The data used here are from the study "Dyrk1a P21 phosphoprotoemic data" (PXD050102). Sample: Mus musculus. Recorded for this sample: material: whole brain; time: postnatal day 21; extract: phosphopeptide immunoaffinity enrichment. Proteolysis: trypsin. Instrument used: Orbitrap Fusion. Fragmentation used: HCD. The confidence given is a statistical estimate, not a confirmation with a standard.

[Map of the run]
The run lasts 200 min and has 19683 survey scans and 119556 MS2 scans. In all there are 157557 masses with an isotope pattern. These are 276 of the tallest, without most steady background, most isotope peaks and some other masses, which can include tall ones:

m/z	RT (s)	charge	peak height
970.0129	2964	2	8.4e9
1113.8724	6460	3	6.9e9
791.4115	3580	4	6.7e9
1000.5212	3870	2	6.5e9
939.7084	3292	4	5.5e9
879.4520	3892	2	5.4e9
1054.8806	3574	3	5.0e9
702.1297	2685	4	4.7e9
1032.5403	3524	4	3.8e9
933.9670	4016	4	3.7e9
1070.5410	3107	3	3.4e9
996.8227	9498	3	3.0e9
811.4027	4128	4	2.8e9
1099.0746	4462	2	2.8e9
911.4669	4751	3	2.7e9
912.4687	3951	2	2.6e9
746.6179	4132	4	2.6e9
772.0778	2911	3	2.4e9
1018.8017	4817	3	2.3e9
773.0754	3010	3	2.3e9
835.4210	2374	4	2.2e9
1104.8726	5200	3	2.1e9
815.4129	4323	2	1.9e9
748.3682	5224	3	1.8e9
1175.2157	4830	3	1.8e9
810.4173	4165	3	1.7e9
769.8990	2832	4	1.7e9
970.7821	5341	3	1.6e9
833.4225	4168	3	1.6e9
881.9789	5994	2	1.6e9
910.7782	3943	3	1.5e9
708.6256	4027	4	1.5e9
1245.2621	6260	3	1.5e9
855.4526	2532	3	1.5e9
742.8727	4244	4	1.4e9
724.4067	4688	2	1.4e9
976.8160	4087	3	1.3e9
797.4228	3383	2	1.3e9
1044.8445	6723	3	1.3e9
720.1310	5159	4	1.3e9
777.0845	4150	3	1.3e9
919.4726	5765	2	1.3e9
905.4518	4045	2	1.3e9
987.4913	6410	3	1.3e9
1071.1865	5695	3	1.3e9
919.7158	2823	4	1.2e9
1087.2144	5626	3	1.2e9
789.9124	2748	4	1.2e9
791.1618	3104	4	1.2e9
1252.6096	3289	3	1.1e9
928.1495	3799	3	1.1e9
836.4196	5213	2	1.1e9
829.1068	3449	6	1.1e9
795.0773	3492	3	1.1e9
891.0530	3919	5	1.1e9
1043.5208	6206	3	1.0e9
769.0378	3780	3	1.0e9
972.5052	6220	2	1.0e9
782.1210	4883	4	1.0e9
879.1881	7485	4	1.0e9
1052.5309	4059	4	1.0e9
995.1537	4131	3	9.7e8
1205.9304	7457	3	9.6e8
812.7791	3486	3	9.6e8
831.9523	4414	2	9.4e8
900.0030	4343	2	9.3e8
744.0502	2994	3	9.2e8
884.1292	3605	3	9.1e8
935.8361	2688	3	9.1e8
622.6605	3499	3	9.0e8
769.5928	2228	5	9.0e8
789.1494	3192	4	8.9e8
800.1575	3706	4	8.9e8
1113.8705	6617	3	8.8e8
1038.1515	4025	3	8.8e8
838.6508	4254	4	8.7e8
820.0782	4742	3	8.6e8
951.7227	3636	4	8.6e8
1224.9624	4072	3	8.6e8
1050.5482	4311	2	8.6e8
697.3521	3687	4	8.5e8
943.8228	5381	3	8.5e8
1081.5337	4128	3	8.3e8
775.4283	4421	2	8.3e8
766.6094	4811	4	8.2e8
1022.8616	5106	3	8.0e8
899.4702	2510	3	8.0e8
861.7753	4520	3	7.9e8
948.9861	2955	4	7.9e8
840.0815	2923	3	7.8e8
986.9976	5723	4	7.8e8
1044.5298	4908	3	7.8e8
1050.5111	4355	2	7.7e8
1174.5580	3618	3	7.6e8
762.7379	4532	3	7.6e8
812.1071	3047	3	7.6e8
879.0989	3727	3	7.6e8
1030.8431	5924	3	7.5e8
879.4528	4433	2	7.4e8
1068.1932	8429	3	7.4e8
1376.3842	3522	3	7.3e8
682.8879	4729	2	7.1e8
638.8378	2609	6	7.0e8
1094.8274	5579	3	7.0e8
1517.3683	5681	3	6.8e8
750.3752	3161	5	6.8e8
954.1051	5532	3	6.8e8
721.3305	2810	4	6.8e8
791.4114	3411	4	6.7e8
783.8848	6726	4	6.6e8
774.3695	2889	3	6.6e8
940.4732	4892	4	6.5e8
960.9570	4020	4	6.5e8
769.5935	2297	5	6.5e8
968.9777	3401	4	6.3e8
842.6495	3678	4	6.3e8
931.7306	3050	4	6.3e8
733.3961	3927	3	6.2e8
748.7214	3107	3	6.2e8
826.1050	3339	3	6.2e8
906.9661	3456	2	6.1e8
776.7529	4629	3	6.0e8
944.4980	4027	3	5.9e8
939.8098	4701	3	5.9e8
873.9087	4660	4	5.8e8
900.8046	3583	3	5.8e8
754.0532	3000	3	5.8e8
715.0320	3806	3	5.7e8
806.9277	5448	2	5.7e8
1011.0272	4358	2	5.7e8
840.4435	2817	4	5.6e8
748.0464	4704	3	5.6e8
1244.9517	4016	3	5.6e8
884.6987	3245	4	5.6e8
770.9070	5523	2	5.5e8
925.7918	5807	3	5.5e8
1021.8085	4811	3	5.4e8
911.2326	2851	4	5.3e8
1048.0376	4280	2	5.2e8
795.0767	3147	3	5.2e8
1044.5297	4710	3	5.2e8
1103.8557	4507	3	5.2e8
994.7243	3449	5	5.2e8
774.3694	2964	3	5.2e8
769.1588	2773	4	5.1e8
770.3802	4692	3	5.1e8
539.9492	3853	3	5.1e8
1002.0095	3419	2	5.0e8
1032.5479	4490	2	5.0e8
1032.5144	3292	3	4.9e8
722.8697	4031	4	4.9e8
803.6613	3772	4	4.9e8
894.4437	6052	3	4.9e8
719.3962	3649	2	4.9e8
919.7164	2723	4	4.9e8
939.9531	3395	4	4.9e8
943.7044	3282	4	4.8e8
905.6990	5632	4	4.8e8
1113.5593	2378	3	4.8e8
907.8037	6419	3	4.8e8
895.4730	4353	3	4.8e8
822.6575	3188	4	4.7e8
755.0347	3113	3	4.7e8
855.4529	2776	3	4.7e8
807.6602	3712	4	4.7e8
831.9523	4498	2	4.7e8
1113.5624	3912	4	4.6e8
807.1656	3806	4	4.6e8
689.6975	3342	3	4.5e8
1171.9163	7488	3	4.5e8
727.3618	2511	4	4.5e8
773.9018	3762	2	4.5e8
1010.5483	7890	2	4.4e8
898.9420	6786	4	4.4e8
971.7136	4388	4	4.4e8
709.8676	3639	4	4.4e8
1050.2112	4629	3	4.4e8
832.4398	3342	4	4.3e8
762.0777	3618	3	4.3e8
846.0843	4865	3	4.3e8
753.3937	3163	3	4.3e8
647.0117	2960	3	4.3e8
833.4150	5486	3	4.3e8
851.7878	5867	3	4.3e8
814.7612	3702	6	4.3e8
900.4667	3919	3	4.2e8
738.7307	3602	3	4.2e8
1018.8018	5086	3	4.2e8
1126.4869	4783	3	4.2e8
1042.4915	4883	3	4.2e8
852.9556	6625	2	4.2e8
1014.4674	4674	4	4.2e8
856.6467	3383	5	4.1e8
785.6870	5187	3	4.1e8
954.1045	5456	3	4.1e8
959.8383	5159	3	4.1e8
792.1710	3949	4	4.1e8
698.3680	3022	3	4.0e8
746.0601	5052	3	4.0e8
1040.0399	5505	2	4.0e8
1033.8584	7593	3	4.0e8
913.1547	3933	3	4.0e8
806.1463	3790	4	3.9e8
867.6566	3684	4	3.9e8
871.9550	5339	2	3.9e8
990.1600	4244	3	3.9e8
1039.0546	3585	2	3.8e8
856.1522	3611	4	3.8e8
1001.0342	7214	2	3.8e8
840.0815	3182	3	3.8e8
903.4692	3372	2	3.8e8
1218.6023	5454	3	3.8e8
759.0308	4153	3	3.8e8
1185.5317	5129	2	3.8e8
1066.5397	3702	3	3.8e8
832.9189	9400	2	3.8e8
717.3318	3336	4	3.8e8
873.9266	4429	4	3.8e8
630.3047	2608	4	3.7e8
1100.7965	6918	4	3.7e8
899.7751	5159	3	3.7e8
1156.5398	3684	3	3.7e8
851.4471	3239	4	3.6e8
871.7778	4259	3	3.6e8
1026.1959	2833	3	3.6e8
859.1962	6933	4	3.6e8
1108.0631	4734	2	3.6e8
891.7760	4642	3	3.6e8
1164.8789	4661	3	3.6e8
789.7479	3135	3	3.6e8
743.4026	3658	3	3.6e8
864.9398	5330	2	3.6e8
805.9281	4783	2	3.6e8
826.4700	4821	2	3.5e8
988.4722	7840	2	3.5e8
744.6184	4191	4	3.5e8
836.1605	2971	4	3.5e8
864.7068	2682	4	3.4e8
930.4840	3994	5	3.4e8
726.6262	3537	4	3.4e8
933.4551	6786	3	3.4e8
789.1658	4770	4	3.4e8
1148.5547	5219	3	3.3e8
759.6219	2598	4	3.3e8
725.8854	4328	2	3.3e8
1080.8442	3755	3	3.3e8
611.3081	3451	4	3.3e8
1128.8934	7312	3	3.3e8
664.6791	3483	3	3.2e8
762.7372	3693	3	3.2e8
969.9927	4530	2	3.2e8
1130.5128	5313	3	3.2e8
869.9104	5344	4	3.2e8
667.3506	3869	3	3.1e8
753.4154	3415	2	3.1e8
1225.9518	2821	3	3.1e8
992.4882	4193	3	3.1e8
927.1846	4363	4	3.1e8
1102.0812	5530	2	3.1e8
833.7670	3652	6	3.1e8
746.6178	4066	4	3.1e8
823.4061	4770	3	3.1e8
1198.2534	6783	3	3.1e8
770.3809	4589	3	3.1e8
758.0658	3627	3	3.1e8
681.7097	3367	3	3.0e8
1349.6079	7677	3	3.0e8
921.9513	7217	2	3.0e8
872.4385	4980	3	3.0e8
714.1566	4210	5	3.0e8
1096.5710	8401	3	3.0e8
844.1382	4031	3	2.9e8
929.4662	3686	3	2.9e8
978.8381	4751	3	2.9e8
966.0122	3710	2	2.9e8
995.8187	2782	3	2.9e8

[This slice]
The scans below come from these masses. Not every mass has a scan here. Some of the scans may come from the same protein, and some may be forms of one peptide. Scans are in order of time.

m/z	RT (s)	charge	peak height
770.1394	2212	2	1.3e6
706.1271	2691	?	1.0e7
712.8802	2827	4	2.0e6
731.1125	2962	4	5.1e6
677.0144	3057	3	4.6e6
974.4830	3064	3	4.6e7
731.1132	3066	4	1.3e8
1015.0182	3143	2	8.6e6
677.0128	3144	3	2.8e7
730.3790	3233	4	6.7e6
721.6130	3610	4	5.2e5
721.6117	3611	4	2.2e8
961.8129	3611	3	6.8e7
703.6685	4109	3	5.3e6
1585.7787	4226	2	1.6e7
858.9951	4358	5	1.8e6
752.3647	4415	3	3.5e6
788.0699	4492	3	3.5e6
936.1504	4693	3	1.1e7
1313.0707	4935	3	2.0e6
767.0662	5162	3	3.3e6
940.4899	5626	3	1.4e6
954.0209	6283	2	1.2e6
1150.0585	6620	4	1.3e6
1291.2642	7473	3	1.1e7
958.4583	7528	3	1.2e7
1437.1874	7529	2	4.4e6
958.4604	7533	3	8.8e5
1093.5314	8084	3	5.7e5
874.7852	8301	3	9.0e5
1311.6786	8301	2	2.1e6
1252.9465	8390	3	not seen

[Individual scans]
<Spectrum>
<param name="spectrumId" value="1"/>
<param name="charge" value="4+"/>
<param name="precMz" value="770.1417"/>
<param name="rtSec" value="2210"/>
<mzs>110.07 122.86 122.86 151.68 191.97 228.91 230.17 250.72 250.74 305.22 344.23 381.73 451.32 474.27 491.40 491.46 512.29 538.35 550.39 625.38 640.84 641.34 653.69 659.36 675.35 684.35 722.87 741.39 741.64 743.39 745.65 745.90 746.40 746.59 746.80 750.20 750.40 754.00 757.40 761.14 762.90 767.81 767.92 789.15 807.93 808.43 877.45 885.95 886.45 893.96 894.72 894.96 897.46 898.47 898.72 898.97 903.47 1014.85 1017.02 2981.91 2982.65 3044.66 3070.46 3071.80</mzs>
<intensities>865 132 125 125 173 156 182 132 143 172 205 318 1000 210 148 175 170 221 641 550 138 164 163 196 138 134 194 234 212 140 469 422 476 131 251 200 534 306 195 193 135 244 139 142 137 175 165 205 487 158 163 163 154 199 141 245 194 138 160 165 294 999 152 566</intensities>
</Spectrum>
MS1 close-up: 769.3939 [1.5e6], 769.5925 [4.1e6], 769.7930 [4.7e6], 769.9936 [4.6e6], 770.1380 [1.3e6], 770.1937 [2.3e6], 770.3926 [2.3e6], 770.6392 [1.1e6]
Possible peptides: {"[TMTpro]-RQLS[Phospho]HDQESVGPPSLDGQHSSK[TMTpro]": "90%"}
From: Rho GTPase-activating protein 21 (Arhgap21, Q6DFV3)
Peaks accounted for: y_1+ at 451.32, imm. H at 110.07, y_3+ at 625.38, parent-H3PO4++++ at 745.65, parent-H3PO4++++ isotope at 745.90, y_4++ at 381.73, y_2+ at 538.35, y_6++ at 474.27, y_12++ at 757.40, whole tag at 305.22, b_6-H3PO4++ at 512.29, b_8-H3PO4++ isotope at 641.34, b_16-H3PO4++ at 1017.02, b_8-H3PO4++ at 640.84, b_9-H3PO4++ at 684.35

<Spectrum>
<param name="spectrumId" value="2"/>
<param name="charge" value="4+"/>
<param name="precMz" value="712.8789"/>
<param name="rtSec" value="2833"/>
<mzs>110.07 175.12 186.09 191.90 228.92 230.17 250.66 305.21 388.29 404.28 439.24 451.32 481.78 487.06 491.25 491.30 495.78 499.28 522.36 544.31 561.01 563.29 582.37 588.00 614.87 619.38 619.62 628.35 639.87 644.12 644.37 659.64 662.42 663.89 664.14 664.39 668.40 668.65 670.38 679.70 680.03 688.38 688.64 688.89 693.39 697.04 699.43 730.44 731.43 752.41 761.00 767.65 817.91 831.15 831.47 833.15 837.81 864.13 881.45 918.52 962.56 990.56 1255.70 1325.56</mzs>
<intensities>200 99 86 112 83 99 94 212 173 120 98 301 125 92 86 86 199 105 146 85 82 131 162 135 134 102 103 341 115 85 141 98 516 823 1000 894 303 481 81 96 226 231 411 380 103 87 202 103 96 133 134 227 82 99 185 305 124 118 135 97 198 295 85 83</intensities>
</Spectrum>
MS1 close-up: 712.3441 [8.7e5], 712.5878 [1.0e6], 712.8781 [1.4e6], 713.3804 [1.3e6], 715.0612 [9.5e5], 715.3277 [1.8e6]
Possible peptides: {"[TMTpro]-REETGIPVS[Phospho]PHK[TMTpro]S[Phospho]PGGK[TMTpro]": "99%"}
From: Histone acetyltransferase KAT6B (Kat6b, Q8BRB7)
Peaks accounted for: y_4+ at 662.42, parent-H3PO4++++ isotope at 688.64, parent-H3PO4++++ 2nd isotope at 688.89, b_9-H3PO4++ at 628.35, y_1+ at 451.32, b_6+ at 990.56, parent-H3PO4++++ at 688.38, whole tag at 305.21, y_8-H3PO4++ at 699.43, imm. H at 110.07, b_6++ at 495.78, a_6+ at 962.56, y_6-H3PO4++ at 582.37, y_10++ at 881.45, y_8+++ at 499.28, b_5++ at 439.24, y_5-H3PO4+ at 731.43, b_9-H3PO4+ at 1255.70, b_7++ at 544.31

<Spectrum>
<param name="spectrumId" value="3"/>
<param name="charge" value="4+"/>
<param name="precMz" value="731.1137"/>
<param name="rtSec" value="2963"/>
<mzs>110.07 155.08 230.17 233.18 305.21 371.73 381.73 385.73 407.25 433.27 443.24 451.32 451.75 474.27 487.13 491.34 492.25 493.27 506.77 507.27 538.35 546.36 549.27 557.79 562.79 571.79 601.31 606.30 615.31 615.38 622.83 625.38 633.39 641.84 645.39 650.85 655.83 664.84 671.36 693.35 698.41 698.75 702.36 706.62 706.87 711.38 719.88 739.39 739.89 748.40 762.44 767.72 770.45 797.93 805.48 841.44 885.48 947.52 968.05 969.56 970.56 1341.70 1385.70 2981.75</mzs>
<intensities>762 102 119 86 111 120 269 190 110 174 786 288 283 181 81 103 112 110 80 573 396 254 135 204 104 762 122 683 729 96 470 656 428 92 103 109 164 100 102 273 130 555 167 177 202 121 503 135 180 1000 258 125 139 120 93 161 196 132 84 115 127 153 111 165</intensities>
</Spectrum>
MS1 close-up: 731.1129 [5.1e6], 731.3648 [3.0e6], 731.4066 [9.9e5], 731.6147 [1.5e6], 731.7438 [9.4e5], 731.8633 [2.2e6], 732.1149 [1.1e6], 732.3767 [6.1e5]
Relative to scan 1, the neutral mass is about 156.11 Da lighter. The peaks in common include that scan's y_1+, y_2+, y_3+, y_4++ and y_6++.
Possible peptides: {"[TMTpro]-QLSHDQESVGPPS[Phospho]LDGQHSSK[TMTpro]": "99%"}
From: Rho GTPase-activating protein 21 (Arhgap21, Q6DFV3)
Peaks accounted for: y_12-H3PO4++ at 748.40, b_5++ at 443.24, imm. H at 110.07, b_7++ at 571.79, b_8++ at 615.31, b_8-H2O++ at 606.30, y_3+ at 625.38, b_6++ at 507.27, y_11-H3PO4++ at 719.88, y_9-H3PO4++ at 622.83, b_3+ at 633.39, y_2+ at 538.35, y_1+ at 451.32, b_10++ at 693.35, y_4++ at 381.73, y_4+ at 762.44, b_2+ at 546.36, parent-H3PO4++++ isotope at 706.87, b_5+ at 885.48, b_4++ at 385.73, y_6++ at 474.27, parent-H3PO4++++ at 706.62, b_1+ at 433.27, b_9-H2O++ at 655.83, y_14-H3PO4++ at 841.44, b_4+ at 770.45, y_6+ at 947.52, y_13-H3PO4++ at 797.93, b_10+ at 1385.70, whole tag at 305.21, b_7-H2O++ at 562.79, y_10-H3PO4++ at 671.36, int GP at 155.08, b_9++ at 664.84, b_3-H2O+ at 615.38

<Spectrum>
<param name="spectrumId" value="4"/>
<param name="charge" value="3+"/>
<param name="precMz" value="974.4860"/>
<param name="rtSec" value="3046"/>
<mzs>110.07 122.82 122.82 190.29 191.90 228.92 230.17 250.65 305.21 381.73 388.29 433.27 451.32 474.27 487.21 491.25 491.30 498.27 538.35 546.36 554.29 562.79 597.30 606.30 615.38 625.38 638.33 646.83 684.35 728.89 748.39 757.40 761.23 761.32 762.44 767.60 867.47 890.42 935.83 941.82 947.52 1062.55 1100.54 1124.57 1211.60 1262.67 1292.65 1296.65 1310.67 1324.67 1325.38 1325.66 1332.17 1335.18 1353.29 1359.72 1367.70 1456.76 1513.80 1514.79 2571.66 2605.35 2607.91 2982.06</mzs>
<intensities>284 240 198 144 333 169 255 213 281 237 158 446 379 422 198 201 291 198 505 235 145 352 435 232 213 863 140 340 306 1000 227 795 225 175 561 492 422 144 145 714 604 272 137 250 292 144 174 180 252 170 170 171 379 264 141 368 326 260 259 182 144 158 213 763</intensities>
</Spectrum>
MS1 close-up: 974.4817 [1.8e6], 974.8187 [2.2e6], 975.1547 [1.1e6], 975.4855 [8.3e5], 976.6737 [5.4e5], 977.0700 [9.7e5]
The same neutral mass as scan 3, at another charge. A modification may sit on another residue here, which would move the fragments between the two sites. The peaks in common include scan 3's b_2+, y_1+, y_2+, y_3+, y_4+, y_4++, y_6+ and y_6++.
Possible peptides: {"[TMTpro]-QLS[Phospho]HDQESVGPPSLDGQHSSK[TMTpro]": "99%"}
From: Rho GTPase-activating protein 21 (Arhgap21, Q6DFV3)
Peaks accounted for: y_11++ at 728.89, y_3+ at 625.38, y_12++ at 757.40, parent-H3PO4+++ at 941.82, y_6+ at 947.52, y_4+ at 762.44, y_2+ at 538.35, b_1+ at 433.27, y_6++ at 474.27, b_5-H3PO4+ at 867.47, y_1+ at 451.32, y_10+ at 1359.72, b_7-H3PO4++ at 562.79, b_10-H3PO4+ at 1367.70, b_10-H3PO4++ at 684.35, b_8-H3PO4+ at 1211.60, imm. H at 110.07, whole tag at 305.21, y_7+ at 1062.55, y_11+ at 1456.76, y_12+ at 1513.80, b_9-H3PO4+ at 1310.67, b_7-H3PO4+ at 1124.57, y_4++ at 381.73, b_2+ at 546.36, b_8-H3PO4++ at 606.30, y_12-H2O++ at 748.39, b_3-H3PO4+ at 615.38, b_6-H3PO4++ at 498.27, y_9+ at 1262.67

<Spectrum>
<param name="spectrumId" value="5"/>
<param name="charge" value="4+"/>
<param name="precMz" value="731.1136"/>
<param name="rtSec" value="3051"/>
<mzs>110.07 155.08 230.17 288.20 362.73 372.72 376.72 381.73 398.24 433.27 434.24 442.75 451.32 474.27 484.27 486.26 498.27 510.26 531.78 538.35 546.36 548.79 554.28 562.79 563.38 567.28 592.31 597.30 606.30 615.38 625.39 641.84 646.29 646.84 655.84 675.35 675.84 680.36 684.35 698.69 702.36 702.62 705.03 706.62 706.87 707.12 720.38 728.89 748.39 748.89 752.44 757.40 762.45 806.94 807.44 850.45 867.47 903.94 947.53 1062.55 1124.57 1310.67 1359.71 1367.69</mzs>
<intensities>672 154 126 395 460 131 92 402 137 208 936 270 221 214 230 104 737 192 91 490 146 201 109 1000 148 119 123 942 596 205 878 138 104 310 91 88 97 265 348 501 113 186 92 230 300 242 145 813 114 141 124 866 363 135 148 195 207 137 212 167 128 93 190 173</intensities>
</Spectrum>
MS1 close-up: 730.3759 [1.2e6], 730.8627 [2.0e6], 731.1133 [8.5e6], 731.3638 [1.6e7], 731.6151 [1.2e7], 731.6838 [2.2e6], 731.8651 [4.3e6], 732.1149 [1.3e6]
Same precursor as scan 3. A modification may sit on another residue here, which would move the fragments between the two sites. The peaks in common include scan 3's b_2+, y_1+, y_2+, y_3+, y_4+, y_4++, y_6+ and y_6++.
Possible peptides: {"[TMTpro]-QLS[Phospho]HDQESVGPPSLDGQHSSK[TMTpro]": "99%"}
From: Rho GTPase-activating protein 21 (Arhgap21, Q6DFV3)
Peaks accounted for: b_7-H3PO4++ at 562.79, b_5-H3PO4++ at 434.24, y_3+ at 625.39, y_12++ at 757.40, y_11++ at 728.89, b_6-H3PO4++ at 498.27, imm. H at 110.07, b_8-H3PO4++ at 606.30, y_2+ at 538.35, y_4++ at 381.73, y_4+ at 762.45, b_10-H3PO4++ at 684.35, parent-H3PO4++++ isotope at 706.87, y_10++ at 680.36, parent-H3PO4++++ 2nd isotope at 707.12, parent-H3PO4++++ at 706.62, y_1+ at 451.32, y_6++ at 474.27, y_6+ at 947.53, b_1+ at 433.27, b_5-H3PO4+ at 867.47, b_3-H3PO4+ at 615.38, y_14++ at 850.45, int PPSLD at 510.26, y_10+ at 1359.71, b_10-H3PO4+ at 1367.69, y_7+ at 1062.55, int GP at 155.08, y_13++ isotope at 807.44, b_2+ at 546.36, y_11-NH3++ at 720.38, y_12-NH3++ at 748.89, y_13++ at 806.94, y_4-H2O++ at 372.72, b_7-H3PO4+ at 1124.57, b_4-H3PO4+ at 752.44, int PPSLDG at 567.28, y_12-H2O++ at 748.39, y_11+++ at 486.26, b_8-H2O++ at 646.29, b_9-H3PO4+ at 1310.67, b_4-H3PO4++ at 376.72, y_7++ at 531.78, b_9-H3PO4++ at 655.84

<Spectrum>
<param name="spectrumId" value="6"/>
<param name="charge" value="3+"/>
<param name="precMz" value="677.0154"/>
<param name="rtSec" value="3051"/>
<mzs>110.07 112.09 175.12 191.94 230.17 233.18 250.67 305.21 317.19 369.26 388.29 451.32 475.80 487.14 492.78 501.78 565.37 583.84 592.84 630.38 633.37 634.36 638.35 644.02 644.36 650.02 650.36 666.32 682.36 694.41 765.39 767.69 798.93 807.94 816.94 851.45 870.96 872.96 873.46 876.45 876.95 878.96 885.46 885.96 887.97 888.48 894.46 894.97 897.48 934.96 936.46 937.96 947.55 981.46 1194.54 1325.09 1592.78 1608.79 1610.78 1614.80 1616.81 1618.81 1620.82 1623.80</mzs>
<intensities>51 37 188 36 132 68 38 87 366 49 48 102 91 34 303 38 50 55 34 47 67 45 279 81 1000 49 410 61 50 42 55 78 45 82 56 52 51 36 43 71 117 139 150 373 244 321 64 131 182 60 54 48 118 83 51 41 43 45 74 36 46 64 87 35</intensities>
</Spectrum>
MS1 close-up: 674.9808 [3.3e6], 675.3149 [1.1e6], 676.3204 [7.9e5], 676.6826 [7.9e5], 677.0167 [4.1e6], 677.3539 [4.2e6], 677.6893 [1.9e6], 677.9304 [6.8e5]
Possible peptides: {"[TMTpro]-K[TMTpro]GSS[Phospho]SEVFSDAAR": "75%", "[TMTpro]-K[TMTpro]GS[Phospho]SSEVFSDAAR": "25%"}
From: Rho GTPase-activating protein 21 (Arhgap21, Q6DFV3)
Peaks accounted for, assuming the first: parent-H3PO4+++ at 644.36, y_3+ at 317.19, y_1+ at 175.12, b_4-H3PO4++ at 475.80, whole tag at 305.21, y_9+ at 981.46, b_10-H3PO4++ at 807.94, b_7-H3PO4++ at 633.37, y_6+ at 666.32, y_7+ at 765.39, b_6-H3PO4++ at 583.84, y_12-H3PO4+ at 1194.54, b_7++ at 682.36, b_1++ at 369.26, imm. R-NH3 at 112.09

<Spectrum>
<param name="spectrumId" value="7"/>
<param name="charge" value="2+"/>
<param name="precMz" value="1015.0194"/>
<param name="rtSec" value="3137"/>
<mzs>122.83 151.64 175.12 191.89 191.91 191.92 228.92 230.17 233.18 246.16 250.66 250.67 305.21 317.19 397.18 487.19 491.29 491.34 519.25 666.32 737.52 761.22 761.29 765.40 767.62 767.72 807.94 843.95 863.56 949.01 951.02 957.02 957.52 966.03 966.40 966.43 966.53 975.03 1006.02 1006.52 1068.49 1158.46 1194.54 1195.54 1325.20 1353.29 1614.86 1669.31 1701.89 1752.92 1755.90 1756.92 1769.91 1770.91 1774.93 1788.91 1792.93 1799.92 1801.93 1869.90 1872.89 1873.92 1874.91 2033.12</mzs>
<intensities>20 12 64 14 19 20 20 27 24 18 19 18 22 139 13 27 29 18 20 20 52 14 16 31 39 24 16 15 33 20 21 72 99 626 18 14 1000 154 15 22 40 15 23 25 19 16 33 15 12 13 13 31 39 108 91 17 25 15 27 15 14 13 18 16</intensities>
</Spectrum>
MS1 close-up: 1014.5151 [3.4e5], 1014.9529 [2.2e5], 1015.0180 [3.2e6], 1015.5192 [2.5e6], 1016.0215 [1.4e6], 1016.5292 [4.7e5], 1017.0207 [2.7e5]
Possible peptides: {"[TMTpro]-K[TMTpro]GS[Phospho]SSEVFSDAAR": "95%"}
From: Rho GTPase-activating protein 21 (Arhgap21, Q6DFV3)
Peaks accounted for: parent-H3PO4++ isotope at 966.53, parent-H3PO4++ at 966.03, y_3+ at 317.19, y_1+ at 175.12, b_1+ at 737.52, y_10+ at 1068.49, b_3-H3PO4+ at 863.56, b_10-H3PO4+ at 1614.86, b_12-H3PO4+ at 1756.92, y_7+ at 765.40, y_12-H3PO4+ isotope at 1195.54, y_12-H3PO4+ at 1194.54, whole tag at 305.21, parent-NH3++ at 1006.52, y_6+ at 666.32, y_5+ at 519.25, y_2+ at 246.16, b_10-H3PO4++ at 807.94, parent-H2O++ at 1006.02

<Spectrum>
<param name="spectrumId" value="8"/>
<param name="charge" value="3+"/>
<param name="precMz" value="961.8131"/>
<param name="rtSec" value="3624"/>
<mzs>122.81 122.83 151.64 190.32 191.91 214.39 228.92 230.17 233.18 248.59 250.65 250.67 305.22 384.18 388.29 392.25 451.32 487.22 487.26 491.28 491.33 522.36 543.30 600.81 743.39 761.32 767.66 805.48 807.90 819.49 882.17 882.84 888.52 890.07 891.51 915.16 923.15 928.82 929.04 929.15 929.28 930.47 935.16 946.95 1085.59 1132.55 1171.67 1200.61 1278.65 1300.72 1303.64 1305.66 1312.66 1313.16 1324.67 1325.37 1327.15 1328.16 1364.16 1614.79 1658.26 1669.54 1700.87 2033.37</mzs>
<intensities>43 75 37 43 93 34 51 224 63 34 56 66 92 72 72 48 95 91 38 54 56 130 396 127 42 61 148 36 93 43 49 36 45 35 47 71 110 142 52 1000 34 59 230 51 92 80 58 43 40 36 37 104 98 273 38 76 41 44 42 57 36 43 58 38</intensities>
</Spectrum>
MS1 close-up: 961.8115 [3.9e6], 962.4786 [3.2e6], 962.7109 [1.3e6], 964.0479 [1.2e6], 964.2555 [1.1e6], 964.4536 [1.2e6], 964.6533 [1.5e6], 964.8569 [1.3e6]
Possible peptides: {"[TMTpro]-SK[TMTpro]S[Phospho]YDEGLDDYREDAK[TMTpro]": "98%"}
From: Rho GTPase-activating protein 21 (Arhgap21, Q6DFV3)
Peaks accounted for: parent-H3PO4+++ at 929.15, y_6++ at 543.30, y_2+ at 522.36, y_7++ at 600.81, y_1+ at 451.32, y_11++ at 807.90, whole tag at 305.22, y_6+ at 1085.59, b_14-H3PO4++ at 1132.55, b_5-H3PO4+ at 1171.67, b_10-H3PO4+ at 1700.87, y_11+ at 1614.79, y_13++ at 946.95, b_1+ at 392.25, y_7+ at 1200.61, y_10++ at 743.39

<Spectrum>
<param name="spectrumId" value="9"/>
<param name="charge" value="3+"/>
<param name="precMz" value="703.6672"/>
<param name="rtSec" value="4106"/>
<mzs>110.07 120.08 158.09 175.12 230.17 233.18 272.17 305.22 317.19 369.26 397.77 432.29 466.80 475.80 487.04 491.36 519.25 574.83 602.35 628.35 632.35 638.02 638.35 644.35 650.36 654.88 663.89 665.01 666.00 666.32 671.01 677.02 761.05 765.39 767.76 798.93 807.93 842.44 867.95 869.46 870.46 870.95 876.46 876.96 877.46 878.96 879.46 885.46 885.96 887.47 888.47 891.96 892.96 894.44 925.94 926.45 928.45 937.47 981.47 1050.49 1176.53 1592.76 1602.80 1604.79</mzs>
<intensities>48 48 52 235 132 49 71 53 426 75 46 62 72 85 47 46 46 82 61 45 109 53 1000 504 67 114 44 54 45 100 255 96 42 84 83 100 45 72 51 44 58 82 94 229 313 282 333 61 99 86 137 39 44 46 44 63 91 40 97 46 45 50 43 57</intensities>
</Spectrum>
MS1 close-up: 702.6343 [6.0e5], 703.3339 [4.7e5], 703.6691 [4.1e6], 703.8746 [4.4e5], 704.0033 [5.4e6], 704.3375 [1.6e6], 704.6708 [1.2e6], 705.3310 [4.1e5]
Compared with scan 7, the neutral mass is about 79.96 Da heavier. Recurring here: that scan's y_1+, y_3+, y_5+, y_6+ and y_7+.
Possible peptides: {"[TMTpro]-K[TMTpro]GS[Phospho]S[Phospho]SEVFSDAAR": "60%", "[TMTpro]-K[TMTpro]GS[Phospho]SS[Phospho]EVFSDAAR": "35%"}
From: Rho GTPase-activating protein 21 (Arhgap21, Q6DFV3)
Peaks accounted for, assuming the first: y_3+ at 317.19, parent-H3PO4+++ at 671.01, y_1+ at 175.12, y_6+ at 666.32, y_9+ at 981.47, y_7+ at 765.39, b_1++ at 369.26, b_3-H3PO4++ at 432.29, whole tag at 305.22, y_1-NH3+ at 158.09, imm. F at 120.08, y_10-H3PO4+ at 1050.49, y_8+ at 894.44, b_2++ at 397.77, y_5+ at 519.25

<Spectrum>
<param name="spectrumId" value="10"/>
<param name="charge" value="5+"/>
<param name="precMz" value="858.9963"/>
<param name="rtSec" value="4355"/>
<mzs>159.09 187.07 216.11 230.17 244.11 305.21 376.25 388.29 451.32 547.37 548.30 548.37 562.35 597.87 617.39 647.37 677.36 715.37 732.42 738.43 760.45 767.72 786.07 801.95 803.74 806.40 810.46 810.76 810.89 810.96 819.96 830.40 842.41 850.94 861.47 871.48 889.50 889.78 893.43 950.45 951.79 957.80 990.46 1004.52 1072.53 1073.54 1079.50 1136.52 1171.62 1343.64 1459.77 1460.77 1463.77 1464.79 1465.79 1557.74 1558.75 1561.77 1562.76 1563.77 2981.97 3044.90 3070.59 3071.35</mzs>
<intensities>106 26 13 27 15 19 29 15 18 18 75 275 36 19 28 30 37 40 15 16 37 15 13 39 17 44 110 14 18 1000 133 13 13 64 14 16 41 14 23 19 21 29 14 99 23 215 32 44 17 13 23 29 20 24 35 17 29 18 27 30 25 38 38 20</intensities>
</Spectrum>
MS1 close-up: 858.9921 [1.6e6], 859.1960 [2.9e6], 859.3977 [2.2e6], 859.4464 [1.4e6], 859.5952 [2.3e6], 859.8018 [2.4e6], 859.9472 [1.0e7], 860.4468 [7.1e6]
Possible peptides: {"[TMTpro]-GWEESGEGWGEEEAS[Phospho]LETSDHEGSHAPQPRPPK[TMTpro]": "40%", "[TMTpro]-GWEESGEGWGEEEASLETS[Phospho]DHEGSHAPQPRPPK[TMTpro]": "30%", "[TMTpro]-GWEESGEGWGEEEASLET[Phospho]SDHEGSHAPQPRPPK[TMTpro]": "20%"}
From: Nestin (Nes, Q6P5H2)
Peaks accounted for, assuming the first: y_2+ at 548.37, imm. W at 159.09, b_8+ at 1136.52, b_4+ at 806.40, b_3+ at 677.36, y_7++ at 562.35, b_7+ at 1079.50, b_5+ at 893.43, whole tag at 305.21, b_6+ at 950.45, y_8++ at 597.87, y_1+ at 451.32, y_26-H3PO4++ at 1557.74, y_11++ at 738.43, y_13++ at 871.48, y_24+++ at 990.46, y_20+++ at 842.41

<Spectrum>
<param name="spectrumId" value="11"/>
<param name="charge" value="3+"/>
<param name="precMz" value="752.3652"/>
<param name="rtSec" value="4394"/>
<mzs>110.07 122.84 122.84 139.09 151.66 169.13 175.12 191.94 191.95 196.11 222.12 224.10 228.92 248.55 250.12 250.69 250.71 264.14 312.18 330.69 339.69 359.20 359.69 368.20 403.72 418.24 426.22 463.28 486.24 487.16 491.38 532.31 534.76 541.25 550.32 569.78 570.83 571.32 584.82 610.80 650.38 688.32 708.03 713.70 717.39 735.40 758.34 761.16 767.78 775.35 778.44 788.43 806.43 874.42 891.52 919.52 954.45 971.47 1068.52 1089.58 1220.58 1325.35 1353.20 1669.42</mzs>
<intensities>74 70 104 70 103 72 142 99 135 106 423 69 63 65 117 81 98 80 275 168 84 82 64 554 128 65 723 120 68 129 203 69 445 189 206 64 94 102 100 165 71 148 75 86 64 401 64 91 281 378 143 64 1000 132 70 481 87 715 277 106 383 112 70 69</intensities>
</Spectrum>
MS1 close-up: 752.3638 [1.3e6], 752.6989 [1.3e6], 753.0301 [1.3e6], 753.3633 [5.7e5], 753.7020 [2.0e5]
Possible peptides: {"[TMTpro]-SASQGALT[Phospho]SPPVSFN[Deamidated]NHR": "90%"}
From: Rho GTPase-activating protein 21 (Arhgap21, Q6DFV3)
Peaks accounted for: b_6+ at 806.43, y_3+ at 426.22, y_8+ at 971.47, b_7+ at 919.52, y_9++ at 534.76, b_5+ at 735.40, y_6+ at 775.35, y_9+ at 1068.52, y_2+ at 312.18, b_3+ at 550.32, y_4+ at 541.25, y_5+ at 688.32, a_6+ at 778.44, y_1+ at 175.12, y_7+ at 874.42, b_2+ at 463.28, b_9-H3PO4+ at 1089.58, imm. H at 110.07, a_7+ at 891.52, b_3-H2O+ at 532.31, y_8++ at 486.24, b_5-H2O+ at 717.39, b_6-H2O+ at 788.43

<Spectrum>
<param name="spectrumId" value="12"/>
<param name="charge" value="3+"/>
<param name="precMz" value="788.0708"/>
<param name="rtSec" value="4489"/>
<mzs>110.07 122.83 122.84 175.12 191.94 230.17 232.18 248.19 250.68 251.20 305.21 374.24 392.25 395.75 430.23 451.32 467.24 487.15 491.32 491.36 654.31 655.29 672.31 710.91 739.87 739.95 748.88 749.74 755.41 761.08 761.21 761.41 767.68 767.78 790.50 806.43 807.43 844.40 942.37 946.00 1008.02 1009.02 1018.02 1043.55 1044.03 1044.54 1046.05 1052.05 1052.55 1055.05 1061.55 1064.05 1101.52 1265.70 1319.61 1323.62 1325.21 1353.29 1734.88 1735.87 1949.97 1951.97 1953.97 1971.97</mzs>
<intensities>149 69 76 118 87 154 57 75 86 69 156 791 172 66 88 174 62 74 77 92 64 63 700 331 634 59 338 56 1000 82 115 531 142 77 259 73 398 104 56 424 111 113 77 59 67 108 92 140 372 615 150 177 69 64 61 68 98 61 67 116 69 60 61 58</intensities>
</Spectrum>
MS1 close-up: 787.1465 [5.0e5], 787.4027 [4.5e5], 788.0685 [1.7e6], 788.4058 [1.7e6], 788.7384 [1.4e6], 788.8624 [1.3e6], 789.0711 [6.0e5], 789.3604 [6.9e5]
Possible peptides: {"[TMTpro]-S[Phospho]PEEDQQAFRPLEK[TMTpro]": "90%"}
From: Nestin (Nes, Q6P5H2)
Peaks accounted for: parent-H3PO4+++ at 755.41, y_13++ at 946.00, y_9++ at 710.91, y_4+ at 790.50, y_1+ at 451.32, whole tag at 305.21, b_5-H3PO4+ at 844.40, y_4++ at 395.75, b_5+ at 942.37

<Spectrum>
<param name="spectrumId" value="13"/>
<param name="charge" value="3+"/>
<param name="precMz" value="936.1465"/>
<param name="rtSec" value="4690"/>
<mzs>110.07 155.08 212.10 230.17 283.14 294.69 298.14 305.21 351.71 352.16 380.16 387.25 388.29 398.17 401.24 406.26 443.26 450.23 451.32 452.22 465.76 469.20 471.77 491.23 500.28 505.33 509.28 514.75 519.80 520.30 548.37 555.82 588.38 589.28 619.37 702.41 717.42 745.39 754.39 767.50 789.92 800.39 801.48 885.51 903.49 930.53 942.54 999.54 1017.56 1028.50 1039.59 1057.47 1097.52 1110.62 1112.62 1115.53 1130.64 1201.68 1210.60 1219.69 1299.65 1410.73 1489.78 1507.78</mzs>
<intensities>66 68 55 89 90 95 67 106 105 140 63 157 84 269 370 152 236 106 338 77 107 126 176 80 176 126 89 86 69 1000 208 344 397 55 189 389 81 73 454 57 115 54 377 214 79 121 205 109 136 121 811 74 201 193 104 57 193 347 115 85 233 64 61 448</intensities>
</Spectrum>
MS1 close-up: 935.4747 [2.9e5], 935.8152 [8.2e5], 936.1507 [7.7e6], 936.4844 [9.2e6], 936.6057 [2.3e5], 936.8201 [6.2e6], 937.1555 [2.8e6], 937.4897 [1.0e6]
Possible peptides: {"[TMTpro]-TVNT[Phospho]VESLAPGGADAPGPAEHK[TMTpro]": "99%"}
From: OTU domain-containing protein 7A (Otud7a, Q8R554)
Peaks accounted for: y_7++ at 520.30, y_7+ at 1039.59, y_13++ at 754.39, y_13+ at 1507.78, y_2+ at 588.38, b_4-H3PO4+ at 702.41, b_5-H3PO4+ at 801.48, b_9-H3PO4+ at 1201.68, y_8++ at 555.82, y_1+ at 451.32, int PGGAD at 398.17, y_5++ at 443.26, b_9+ at 1299.65, y_5+ at 885.51, y_6+ at 942.54, b_7-H2O+ at 1097.52, y_8+ at 1110.62, b_8-H3PO4+ at 1130.64, b_3+ at 619.37, y_6++ at 471.77, b_1+ at 406.26, b_7-H3PO4+ at 1017.56, int PGGADA at 469.20, b_2+ at 505.33, b_6+ at 1028.50, b_6-H3PO4+ at 930.53, b_8-H2O+ at 1210.60, y_14++ at 789.92, whole tag at 305.21, y_2++ at 294.69, int APGG at 283.14, y_3+ at 717.42, parent-H3PO4+++ at 903.49, int PGPAE at 452.22, y_13-H2O++ at 745.39, int PG at 155.08, int PAE at 298.14, imm. H at 110.07, y_12+ at 1410.73, y_13-H2O+ at 1489.78, b_7+ at 1115.53, int PGPAEH at 589.28, int PGG at 212.10, b_4+ at 800.39

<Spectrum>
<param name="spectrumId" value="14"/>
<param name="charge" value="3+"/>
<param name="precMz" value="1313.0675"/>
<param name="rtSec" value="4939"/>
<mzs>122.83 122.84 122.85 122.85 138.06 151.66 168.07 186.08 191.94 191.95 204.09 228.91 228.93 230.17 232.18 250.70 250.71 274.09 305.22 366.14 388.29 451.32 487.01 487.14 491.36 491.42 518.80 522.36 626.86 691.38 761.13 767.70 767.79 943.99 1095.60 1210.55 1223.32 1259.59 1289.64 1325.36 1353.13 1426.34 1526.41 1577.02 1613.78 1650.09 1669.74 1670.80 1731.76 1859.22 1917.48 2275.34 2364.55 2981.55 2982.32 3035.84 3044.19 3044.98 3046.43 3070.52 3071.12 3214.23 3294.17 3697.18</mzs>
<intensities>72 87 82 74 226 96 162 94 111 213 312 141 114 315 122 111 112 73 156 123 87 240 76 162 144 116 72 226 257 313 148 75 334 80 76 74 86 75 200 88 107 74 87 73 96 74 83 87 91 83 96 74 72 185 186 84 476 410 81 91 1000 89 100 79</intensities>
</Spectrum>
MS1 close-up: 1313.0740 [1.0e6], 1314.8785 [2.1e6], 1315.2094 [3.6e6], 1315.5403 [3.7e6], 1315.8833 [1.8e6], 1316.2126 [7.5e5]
Possible peptides: none found

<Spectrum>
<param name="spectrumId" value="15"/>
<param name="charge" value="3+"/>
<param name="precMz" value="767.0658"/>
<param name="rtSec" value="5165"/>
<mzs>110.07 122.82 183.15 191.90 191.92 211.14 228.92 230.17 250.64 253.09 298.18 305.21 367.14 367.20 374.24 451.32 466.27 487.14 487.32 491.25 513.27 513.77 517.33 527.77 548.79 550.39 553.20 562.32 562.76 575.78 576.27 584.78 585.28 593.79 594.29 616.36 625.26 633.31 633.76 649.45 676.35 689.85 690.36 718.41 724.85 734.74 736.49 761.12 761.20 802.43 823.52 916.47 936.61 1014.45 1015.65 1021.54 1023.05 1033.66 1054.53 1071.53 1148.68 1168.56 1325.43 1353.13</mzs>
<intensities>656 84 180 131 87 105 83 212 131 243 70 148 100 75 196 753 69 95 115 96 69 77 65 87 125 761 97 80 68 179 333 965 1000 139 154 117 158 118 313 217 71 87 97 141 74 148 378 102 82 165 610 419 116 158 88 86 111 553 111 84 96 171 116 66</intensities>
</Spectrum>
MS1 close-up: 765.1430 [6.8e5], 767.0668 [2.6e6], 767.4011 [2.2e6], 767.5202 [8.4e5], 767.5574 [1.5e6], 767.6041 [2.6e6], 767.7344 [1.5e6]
Possible peptides: {"[TMTpro]-S[Phospho]LEGENHDPLSSVVK[TMTpro]": "99%"}
From: Nestin (Nes, Q6P5H2)
Peaks accounted for: b_8-H3PO4++ isotope at 585.28, b_8-H3PO4++ at 584.78, y_2+ at 550.39, y_1+ at 451.32, imm. H at 110.07, y_5+ at 823.52, y_7+ at 1033.66, b_6-H3PO4+ at 916.47, y_4+ at 736.49, int HD at 253.09, y_3+ at 649.45, int PL-CO at 183.15, b_8-H3PO4+ at 1168.56, b_5-H3PO4+ at 802.43, b_6+ at 1014.45, whole tag at 305.21, b_9-H3PO4++ at 633.31, b_3-H3PO4+ at 616.36, y_6+ at 936.61, b_2-H3PO4+ at 487.32, int PL at 211.14, int NHD at 367.14, b_10-H3PO4++ isotope at 690.36, y_8+ at 1148.68, y_7-H2O+ at 1015.65, b_10-H3PO4++ at 689.85, int PLS at 298.18, y_7++ at 517.33

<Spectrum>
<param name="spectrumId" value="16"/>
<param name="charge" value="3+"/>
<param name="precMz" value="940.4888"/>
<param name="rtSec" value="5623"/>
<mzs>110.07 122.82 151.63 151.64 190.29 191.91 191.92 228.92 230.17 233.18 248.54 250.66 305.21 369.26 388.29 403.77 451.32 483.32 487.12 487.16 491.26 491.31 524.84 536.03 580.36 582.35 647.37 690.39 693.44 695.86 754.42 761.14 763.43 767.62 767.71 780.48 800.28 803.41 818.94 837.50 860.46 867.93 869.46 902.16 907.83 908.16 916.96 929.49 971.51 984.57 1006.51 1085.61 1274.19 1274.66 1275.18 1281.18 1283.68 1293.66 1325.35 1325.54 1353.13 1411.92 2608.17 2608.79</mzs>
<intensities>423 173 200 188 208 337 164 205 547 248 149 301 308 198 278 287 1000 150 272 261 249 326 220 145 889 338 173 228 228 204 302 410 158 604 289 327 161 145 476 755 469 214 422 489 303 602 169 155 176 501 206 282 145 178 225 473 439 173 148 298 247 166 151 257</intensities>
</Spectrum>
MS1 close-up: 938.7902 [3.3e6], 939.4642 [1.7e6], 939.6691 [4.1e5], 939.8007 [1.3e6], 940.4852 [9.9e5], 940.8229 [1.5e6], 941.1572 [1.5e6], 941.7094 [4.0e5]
Possible peptides: {"[TMTpro]-K[TMTpro]S[Phospho]LEDESQETFGSLEK[TMTpro]": "99%"}
From: Nestin (Nes, Q6P5H2)
Peaks accounted for: y_1+ at 451.32, y_2+ at 580.36, y_5+ at 837.50, parent-H3PO4+++ isotope at 908.16, y_6+ at 984.57, b_9-H3PO4++ at 818.94, b_10-H3PO4++ at 869.46, b_5-H3PO4++ at 582.35, y_4+ at 780.48, whole tag at 305.21, parent-H3PO4+++ at 907.83, b_8-H3PO4++ at 754.42, b_2-H3PO4++ at 403.77, y_7+ at 1085.61, y_3+ at 693.44, b_7-H3PO4++ at 690.39, b_4-H3PO4++ at 524.84, b_9++ at 867.93, b_6++ at 695.86, b_1++ at 369.26, b_12-H3PO4++ at 971.51, b_8++ at 803.41

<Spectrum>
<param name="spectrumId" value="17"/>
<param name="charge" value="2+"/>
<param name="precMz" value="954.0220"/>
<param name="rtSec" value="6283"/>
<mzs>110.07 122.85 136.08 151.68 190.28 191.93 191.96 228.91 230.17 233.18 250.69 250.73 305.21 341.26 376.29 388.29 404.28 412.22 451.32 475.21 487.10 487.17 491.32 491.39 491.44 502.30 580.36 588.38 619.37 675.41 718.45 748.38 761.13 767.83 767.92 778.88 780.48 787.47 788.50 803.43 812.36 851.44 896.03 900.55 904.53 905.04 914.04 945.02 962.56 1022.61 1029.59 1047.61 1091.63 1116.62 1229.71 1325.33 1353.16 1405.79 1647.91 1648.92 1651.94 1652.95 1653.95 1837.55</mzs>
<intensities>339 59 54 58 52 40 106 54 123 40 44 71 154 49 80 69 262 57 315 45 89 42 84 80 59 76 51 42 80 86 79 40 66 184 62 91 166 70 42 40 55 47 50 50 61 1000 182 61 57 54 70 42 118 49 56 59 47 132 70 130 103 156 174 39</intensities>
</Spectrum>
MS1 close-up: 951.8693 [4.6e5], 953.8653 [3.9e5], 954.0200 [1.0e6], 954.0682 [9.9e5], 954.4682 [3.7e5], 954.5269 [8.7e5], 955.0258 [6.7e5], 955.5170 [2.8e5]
Possible peptides: {"[TMTpro]-VSQVS[Phospho]LESLEK[TMTpro]": "99%"}
From: Nestin (Nes, Q6P5H2)
Peaks accounted for: parent-H3PO4++ at 905.04, y_1+ at 451.32, b_1+ at 404.28, y_4+ at 780.48, whole tag at 305.21, y_10-H3PO4+ at 1405.79, y_7-H3PO4+ at 1091.63, b_2+ at 491.32, a_1+ at 376.29, b_3+ at 619.37, b_4+ at 718.45, b_7-H3PO4+ at 1029.59, b_5-H3PO4+ at 787.47, parent-H2O++ at 945.02, b_9-H3PO4+ at 1229.71, y_6+ at 1022.61, y_2+ at 580.36, b_6-H3PO4+ at 900.55, b_8-H3PO4+ at 1116.62

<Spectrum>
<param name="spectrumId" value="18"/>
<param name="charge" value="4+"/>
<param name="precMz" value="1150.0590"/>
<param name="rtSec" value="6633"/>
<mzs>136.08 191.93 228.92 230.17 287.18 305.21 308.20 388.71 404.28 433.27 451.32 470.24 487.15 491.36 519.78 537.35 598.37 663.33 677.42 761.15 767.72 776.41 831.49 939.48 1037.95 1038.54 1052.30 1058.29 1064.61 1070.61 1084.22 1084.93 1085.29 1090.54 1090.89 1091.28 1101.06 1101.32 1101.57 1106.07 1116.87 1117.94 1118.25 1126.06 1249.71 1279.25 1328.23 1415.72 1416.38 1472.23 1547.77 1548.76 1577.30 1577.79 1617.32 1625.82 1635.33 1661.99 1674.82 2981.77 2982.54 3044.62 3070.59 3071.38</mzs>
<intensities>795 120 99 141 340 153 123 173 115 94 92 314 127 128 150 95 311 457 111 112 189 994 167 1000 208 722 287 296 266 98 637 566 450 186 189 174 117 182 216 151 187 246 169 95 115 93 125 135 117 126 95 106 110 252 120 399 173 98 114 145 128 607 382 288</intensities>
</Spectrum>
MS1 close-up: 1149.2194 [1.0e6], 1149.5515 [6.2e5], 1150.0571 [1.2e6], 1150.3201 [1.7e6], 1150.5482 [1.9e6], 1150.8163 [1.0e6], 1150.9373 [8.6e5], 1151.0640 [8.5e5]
Possible peptides: {"[TMTpro]-QDDIYVLPPLPEEEK[TMTpro]HS[Phospho]S[Phospho]EEEDEK[TMTpro]QWQAR": "90%"}
From: DNA excision repair protein ERCC-5 (Ercc5, P35689)
Peaks accounted for: b_5+ at 939.48, b_4+ at 776.41, imm. Y at 136.08, b_6+ at 1038.54, b_3+ at 663.33, whole tag at 305.21, int LPP at 308.20, y_7+ at 1249.71, y_22-H3PO4++ at 1674.82, b_1+ at 433.27

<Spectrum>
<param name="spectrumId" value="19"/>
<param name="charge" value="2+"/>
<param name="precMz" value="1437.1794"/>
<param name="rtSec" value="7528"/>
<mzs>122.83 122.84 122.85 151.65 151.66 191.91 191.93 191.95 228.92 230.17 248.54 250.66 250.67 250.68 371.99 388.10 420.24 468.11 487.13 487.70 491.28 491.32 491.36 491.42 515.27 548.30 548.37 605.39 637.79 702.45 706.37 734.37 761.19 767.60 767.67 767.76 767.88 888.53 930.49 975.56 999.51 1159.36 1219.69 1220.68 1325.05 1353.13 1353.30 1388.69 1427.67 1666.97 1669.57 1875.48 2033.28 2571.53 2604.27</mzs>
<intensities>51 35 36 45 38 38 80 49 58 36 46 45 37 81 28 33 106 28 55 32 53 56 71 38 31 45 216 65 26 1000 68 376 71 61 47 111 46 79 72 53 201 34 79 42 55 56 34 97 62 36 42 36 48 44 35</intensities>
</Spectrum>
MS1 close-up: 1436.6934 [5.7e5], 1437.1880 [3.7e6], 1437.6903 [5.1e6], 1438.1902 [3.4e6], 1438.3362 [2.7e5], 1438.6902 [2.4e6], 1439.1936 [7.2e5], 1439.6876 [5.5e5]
Possible peptides: {"[TMTpro]-DQGEPVS[Phospho]PSEDEPFSWPGPK[TMTpro]": "90%", "[TMTpro]-DQGEPVSPS[Phospho]EDEPFSWPGPK[TMTpro]": "5%"}
From: Rho GTPase-activating protein 21 (Arhgap21, Q6DFV3)
Peaks accounted for, assuming the first: y_4+ at 702.45, b_4+ at 734.37, y_2+ at 548.37, b_7-H3PO4+ at 999.51, b_1+ at 420.24, y_5+ at 888.53, y_8+ at 1219.69, b_6+ at 930.49, a_4+ at 706.37, y_3+ at 605.39, b_11-H3PO4+ at 1427.67, y_6+ at 975.56, b_2+ at 548.30

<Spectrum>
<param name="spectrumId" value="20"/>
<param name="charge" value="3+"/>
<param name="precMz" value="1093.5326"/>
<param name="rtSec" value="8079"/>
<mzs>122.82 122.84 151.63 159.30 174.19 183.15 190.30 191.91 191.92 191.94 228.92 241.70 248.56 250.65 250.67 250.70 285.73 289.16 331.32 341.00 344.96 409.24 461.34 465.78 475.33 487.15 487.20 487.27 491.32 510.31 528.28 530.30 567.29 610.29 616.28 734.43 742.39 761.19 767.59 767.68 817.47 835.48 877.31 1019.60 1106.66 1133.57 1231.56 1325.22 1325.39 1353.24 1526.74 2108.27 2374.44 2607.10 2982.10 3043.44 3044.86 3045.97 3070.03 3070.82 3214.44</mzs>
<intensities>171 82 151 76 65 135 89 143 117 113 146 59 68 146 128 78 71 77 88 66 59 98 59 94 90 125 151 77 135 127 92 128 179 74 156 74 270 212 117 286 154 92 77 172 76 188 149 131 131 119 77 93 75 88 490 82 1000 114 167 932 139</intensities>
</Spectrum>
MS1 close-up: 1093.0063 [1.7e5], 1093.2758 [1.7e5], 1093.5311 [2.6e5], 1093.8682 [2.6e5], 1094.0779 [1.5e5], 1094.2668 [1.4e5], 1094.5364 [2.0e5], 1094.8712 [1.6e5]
Possible peptides: {"[TMTpro]-VAATSTLASTSQSPLFT[Phospho]PPQS[Phospho]PDQINR": "55%", "[TMTpro]-VAATSTLASTSQS[Phospho]PLFTPPQS[Phospho]PDQINR": "20%", "[TMTpro]-VAATSTLASTS[Phospho]QSPLFTPPQS[Phospho]PDQINR": "10%"}
From: Rho GTPase-activating protein 21 (Arhgap21, Q6DFV3)
Peaks accounted for, assuming the first: y_6+ at 742.39, y_10-H3PO4+ at 1133.57, y_10-H3PO4++ at 567.29, b_8+ at 1019.60, y_10++ at 616.28, b_6-H2O+ at 817.47, y_10+ at 1231.56, y_4+ at 530.30, b_6+ at 835.48, b_2+ at 475.33, y_2+ at 289.16, b_9+ at 1106.66, b_5+ at 734.43

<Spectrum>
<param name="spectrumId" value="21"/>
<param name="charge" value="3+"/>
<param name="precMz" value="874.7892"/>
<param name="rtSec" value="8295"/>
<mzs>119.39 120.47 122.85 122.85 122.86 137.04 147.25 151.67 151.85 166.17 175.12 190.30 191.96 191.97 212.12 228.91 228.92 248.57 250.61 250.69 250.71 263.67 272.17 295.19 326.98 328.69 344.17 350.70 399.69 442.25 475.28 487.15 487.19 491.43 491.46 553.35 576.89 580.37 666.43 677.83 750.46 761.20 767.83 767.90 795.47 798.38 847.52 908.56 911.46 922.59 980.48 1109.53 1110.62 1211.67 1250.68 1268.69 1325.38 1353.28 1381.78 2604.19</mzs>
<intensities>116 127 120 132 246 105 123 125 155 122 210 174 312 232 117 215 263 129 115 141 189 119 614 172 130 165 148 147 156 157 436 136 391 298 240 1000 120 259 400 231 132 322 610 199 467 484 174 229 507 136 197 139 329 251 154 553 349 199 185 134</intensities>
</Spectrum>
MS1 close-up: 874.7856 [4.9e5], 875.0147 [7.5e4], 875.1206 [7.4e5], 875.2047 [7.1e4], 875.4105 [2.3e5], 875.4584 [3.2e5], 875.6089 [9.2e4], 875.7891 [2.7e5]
Possible peptides: {"[TMTpro]-TS[Phospho]PQLSENLGTSDLELPAIPR": "90%", "[TMTpro]-T[Phospho]SPQLSENLGTSDLELPAIPR": "5%"}
From: Rho GTPase-activating protein 21 (Arhgap21, Q6DFV3)
Peaks accounted for, assuming the first: y_5+ at 553.35, y_2+ at 272.17, y_12+ at 1268.69, b_5+ at 911.46, b_4+ at 798.38, y_7+ at 795.47, b_2-H3PO4+ at 475.28, y_6+ at 666.43, y_10+ at 1110.62, y_11+ at 1211.67, y_8+ at 908.56, y_1+ at 175.12, b_6-H2O+ at 980.48, y_13+ at 1381.78, y_12-H2O+ at 1250.68, b_7-H2O+ at 1109.53

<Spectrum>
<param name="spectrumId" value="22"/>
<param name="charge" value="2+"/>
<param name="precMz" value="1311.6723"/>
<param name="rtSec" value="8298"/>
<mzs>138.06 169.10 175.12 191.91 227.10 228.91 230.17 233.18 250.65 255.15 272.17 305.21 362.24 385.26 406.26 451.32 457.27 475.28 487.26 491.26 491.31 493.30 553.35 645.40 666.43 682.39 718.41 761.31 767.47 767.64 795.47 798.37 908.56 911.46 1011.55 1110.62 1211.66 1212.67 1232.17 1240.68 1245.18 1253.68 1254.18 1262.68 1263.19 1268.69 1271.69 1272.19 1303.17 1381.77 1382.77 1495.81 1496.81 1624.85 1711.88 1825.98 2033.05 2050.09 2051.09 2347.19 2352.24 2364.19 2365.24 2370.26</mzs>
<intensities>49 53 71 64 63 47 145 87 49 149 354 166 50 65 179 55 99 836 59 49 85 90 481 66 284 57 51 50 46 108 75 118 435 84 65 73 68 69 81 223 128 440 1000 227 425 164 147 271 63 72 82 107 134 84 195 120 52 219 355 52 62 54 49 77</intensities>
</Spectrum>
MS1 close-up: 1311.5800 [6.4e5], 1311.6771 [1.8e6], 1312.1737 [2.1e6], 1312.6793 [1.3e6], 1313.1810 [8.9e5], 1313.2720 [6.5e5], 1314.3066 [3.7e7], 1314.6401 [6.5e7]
Same neutral mass as scan 21, in a different charge state and at about the same time. Shared peaks include that scan's y_5+, y_6+, y_7+, y_8+, y_10+, y_11+, y_12+ and y_13+.
Possible peptides: {"[TMTpro]-TS[Phospho]PQLSENLGTSDLELPAIPR": "99%"}
From: Rho GTPase-activating protein 21 (Arhgap21, Q6DFV3)
Peaks accounted for: b_2-H3PO4+ at 475.28, y_5+ at 553.35, y_8+ at 908.56, parent-H3PO4++ isotope at 1263.19, y_19+ isotope at 2051.09, y_2+ at 272.17, y_6+ at 666.43, parent-H3PO4++ at 1262.68, y_19+ at 2050.09, y_16+ at 1711.88, b_1+ at 406.26, whole tag at 305.21, y_12+ at 1268.69, y_2-NH3+ at 255.15, y_14+ isotope at 1496.81, b_4+ at 798.37, y_14+ at 1495.81, b_5+ at 911.46, y_15+ at 1624.85, y_13+ isotope at 1382.77, y_7+ at 795.47, y_10+ at 1110.62, y_13+ at 1381.77, y_1+ at 175.12, y_11+ isotope at 1212.67, y_11+ at 1211.66, y_3+ at 385.26, y_13-H2O++ at 682.39, int PA at 169.10, y_19-NH3+ at 2033.05

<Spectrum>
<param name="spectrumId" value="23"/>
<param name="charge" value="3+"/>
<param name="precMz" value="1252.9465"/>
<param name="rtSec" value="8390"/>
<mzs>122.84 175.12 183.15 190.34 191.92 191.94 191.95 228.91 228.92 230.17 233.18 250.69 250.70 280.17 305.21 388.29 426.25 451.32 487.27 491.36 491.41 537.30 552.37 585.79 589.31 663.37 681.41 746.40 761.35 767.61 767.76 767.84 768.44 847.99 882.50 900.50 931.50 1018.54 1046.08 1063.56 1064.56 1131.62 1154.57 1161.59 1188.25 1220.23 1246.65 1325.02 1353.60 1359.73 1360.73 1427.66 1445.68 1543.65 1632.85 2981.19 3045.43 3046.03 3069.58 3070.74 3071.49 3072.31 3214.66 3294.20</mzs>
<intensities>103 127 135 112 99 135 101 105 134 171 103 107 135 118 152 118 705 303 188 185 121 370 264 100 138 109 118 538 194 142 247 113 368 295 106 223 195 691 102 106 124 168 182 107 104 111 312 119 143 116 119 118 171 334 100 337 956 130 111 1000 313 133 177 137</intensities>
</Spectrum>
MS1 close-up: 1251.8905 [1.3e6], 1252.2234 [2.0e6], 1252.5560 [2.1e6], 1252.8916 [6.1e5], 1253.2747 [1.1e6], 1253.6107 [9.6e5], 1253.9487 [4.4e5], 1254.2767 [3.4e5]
Possible peptides: {"[TMTpro]-EQTT[Phospho]PSEEEQPISVNAC[Carbamidomethyl]LIDISYSETK[TMTpro]": "80%", "[TMTpro]-EQTTPS[Phospho]EEEQPISVNAC[Carbamidomethyl]LIDISYSETK[TMTpro]": "15%"}
From: Rho GTPase-activating protein 21 (Arhgap21, Q6DFV3)
Peaks accounted for, assuming the first: y_6+ at 1018.54, b_4-H3PO4+ at 746.40, y_4+ at 768.44, b_10+ at 1543.65, y_8+ at 1246.65, y_1+ at 451.32, y_2+ at 552.37, y_5+ at 931.50, b_10-H3PO4+ at 1445.68, y_7+ at 1131.62, whole tag at 305.21, y_9+ isotope at 1360.73, y_3+ at 681.41, y_9+ at 1359.73, b_3+ at 663.37, y_11+ at 1632.85

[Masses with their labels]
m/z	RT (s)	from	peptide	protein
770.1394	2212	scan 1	[TMTpro]-RQLS[Phospho]HDQESVGPPSLDGQHSSK[TMTpro]	Arhgap21
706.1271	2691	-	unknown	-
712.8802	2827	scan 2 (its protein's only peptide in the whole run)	[TMTpro]-REETGIPVS[Phospho]PHK[TMTpro]S[Phospho]PGGK[TMTpro]	Kat6b (rests on one peptide)
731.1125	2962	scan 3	[TMTpro]-QLSHDQESVGPPS[Phospho]LDGQHSSK[TMTpro]	Arhgap21
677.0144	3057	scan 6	[TMTpro]-K[TMTpro]GSS[Phospho]SEVFSDAAR (site uncertain)	Arhgap21
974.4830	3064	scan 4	[TMTpro]-QLS[Phospho]HDQESVGPPSLDGQHSSK[TMTpro]	Arhgap21
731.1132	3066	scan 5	[TMTpro]-QLS[Phospho]HDQESVGPPSLDGQHSSK[TMTpro]	Arhgap21
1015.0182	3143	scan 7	[TMTpro]-K[TMTpro]GS[Phospho]SSEVFSDAAR	Arhgap21
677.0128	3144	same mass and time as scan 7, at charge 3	[TMTpro]-K[TMTpro]GS[Phospho]SSEVFSDAAR	Arhgap21
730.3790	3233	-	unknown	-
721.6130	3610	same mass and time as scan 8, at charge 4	[TMTpro]-SK[TMTpro]S[Phospho]YDEGLDDYREDAK[TMTpro]	Arhgap21
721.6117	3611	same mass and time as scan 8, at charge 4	[TMTpro]-SK[TMTpro]S[Phospho]YDEGLDDYREDAK[TMTpro]	Arhgap21
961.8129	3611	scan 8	[TMTpro]-SK[TMTpro]S[Phospho]YDEGLDDYREDAK[TMTpro]	Arhgap21
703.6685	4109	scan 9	[TMTpro]-K[TMTpro]GS[Phospho]S[Phospho]SEVFSDAAR (site uncertain)	Arhgap21
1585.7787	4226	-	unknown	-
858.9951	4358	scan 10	[TMTpro]-GWEESGEGWGEEEAS[Phospho]LETSDHEGSHAPQPRPPK[TMTpro] (site uncertain)	Nes
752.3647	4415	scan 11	[TMTpro]-SASQGALT[Phospho]SPPVSFN[Deamidated]NHR	Arhgap21
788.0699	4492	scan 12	[TMTpro]-S[Phospho]PEEDQQAFRPLEK[TMTpro]	Nes
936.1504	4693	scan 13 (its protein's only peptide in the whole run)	[TMTpro]-TVNT[Phospho]VESLAPGGADAPGPAEHK[TMTpro]	Otud7a (rests on one peptide)
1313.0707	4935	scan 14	unknown	-
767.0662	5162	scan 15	[TMTpro]-S[Phospho]LEGENHDPLSSVVK[TMTpro]	Nes
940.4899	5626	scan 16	[TMTpro]-K[TMTpro]S[Phospho]LEDESQETFGSLEK[TMTpro]	Nes
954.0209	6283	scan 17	[TMTpro]-VSQVS[Phospho]LESLEK[TMTpro]	Nes
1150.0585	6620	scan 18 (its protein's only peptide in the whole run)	[TMTpro]-QDDIYVLPPLPEEEK[TMTpro]HS[Phospho]S[Phospho]EEEDEK[TMTpro]QWQAR	Ercc5 (rests on one peptide)
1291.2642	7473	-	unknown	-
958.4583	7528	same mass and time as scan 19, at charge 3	[TMTpro]-DQGEPVS[Phospho]PSEDEPFSWPGPK[TMTpro] (site uncertain)	Arhgap21
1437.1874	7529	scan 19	[TMTpro]-DQGEPVS[Phospho]PSEDEPFSWPGPK[TMTpro] (site uncertain)	Arhgap21
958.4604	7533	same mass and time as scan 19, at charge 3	[TMTpro]-DQGEPVS[Phospho]PSEDEPFSWPGPK[TMTpro] (site uncertain)	Arhgap21
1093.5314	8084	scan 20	[TMTpro]-VAATSTLASTSQSPLFT[Phospho]PPQS[Phospho]PDQINR (site uncertain)	Arhgap21
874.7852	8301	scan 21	[TMTpro]-TS[Phospho]PQLSENLGTSDLELPAIPR (site uncertain)	Arhgap21
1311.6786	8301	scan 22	[TMTpro]-TS[Phospho]PQLSENLGTSDLELPAIPR	Arhgap21
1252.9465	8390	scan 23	[TMTpro]-EQTT[Phospho]PSEEEQPISVNAC[Carbamidomethyl]LIDISYSETK[TMTpro] (site uncertain)	Arhgap21

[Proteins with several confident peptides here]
- Scans 1, 3, 4, 5, 6, 7, 8, 9, 11, 19, 20, 21, 22 and 23: 9 peptides of Rho GTPase-activating protein 21 (Arhgap21, Q6DFV3). These scans cover residues 36-55, 470-487, 686-706, 848-869, 873-888, 916-928, 972-998 and 1886-1912 of its 1945 residues.
- Scans 10, 12, 15, 16 and 17: 5 peptides of Nestin (Nes, Q6P5H2). These scans cover residues 688-701, 879-889, 977-991, 1009-1024 and 1426-1458 of its 1864 residues.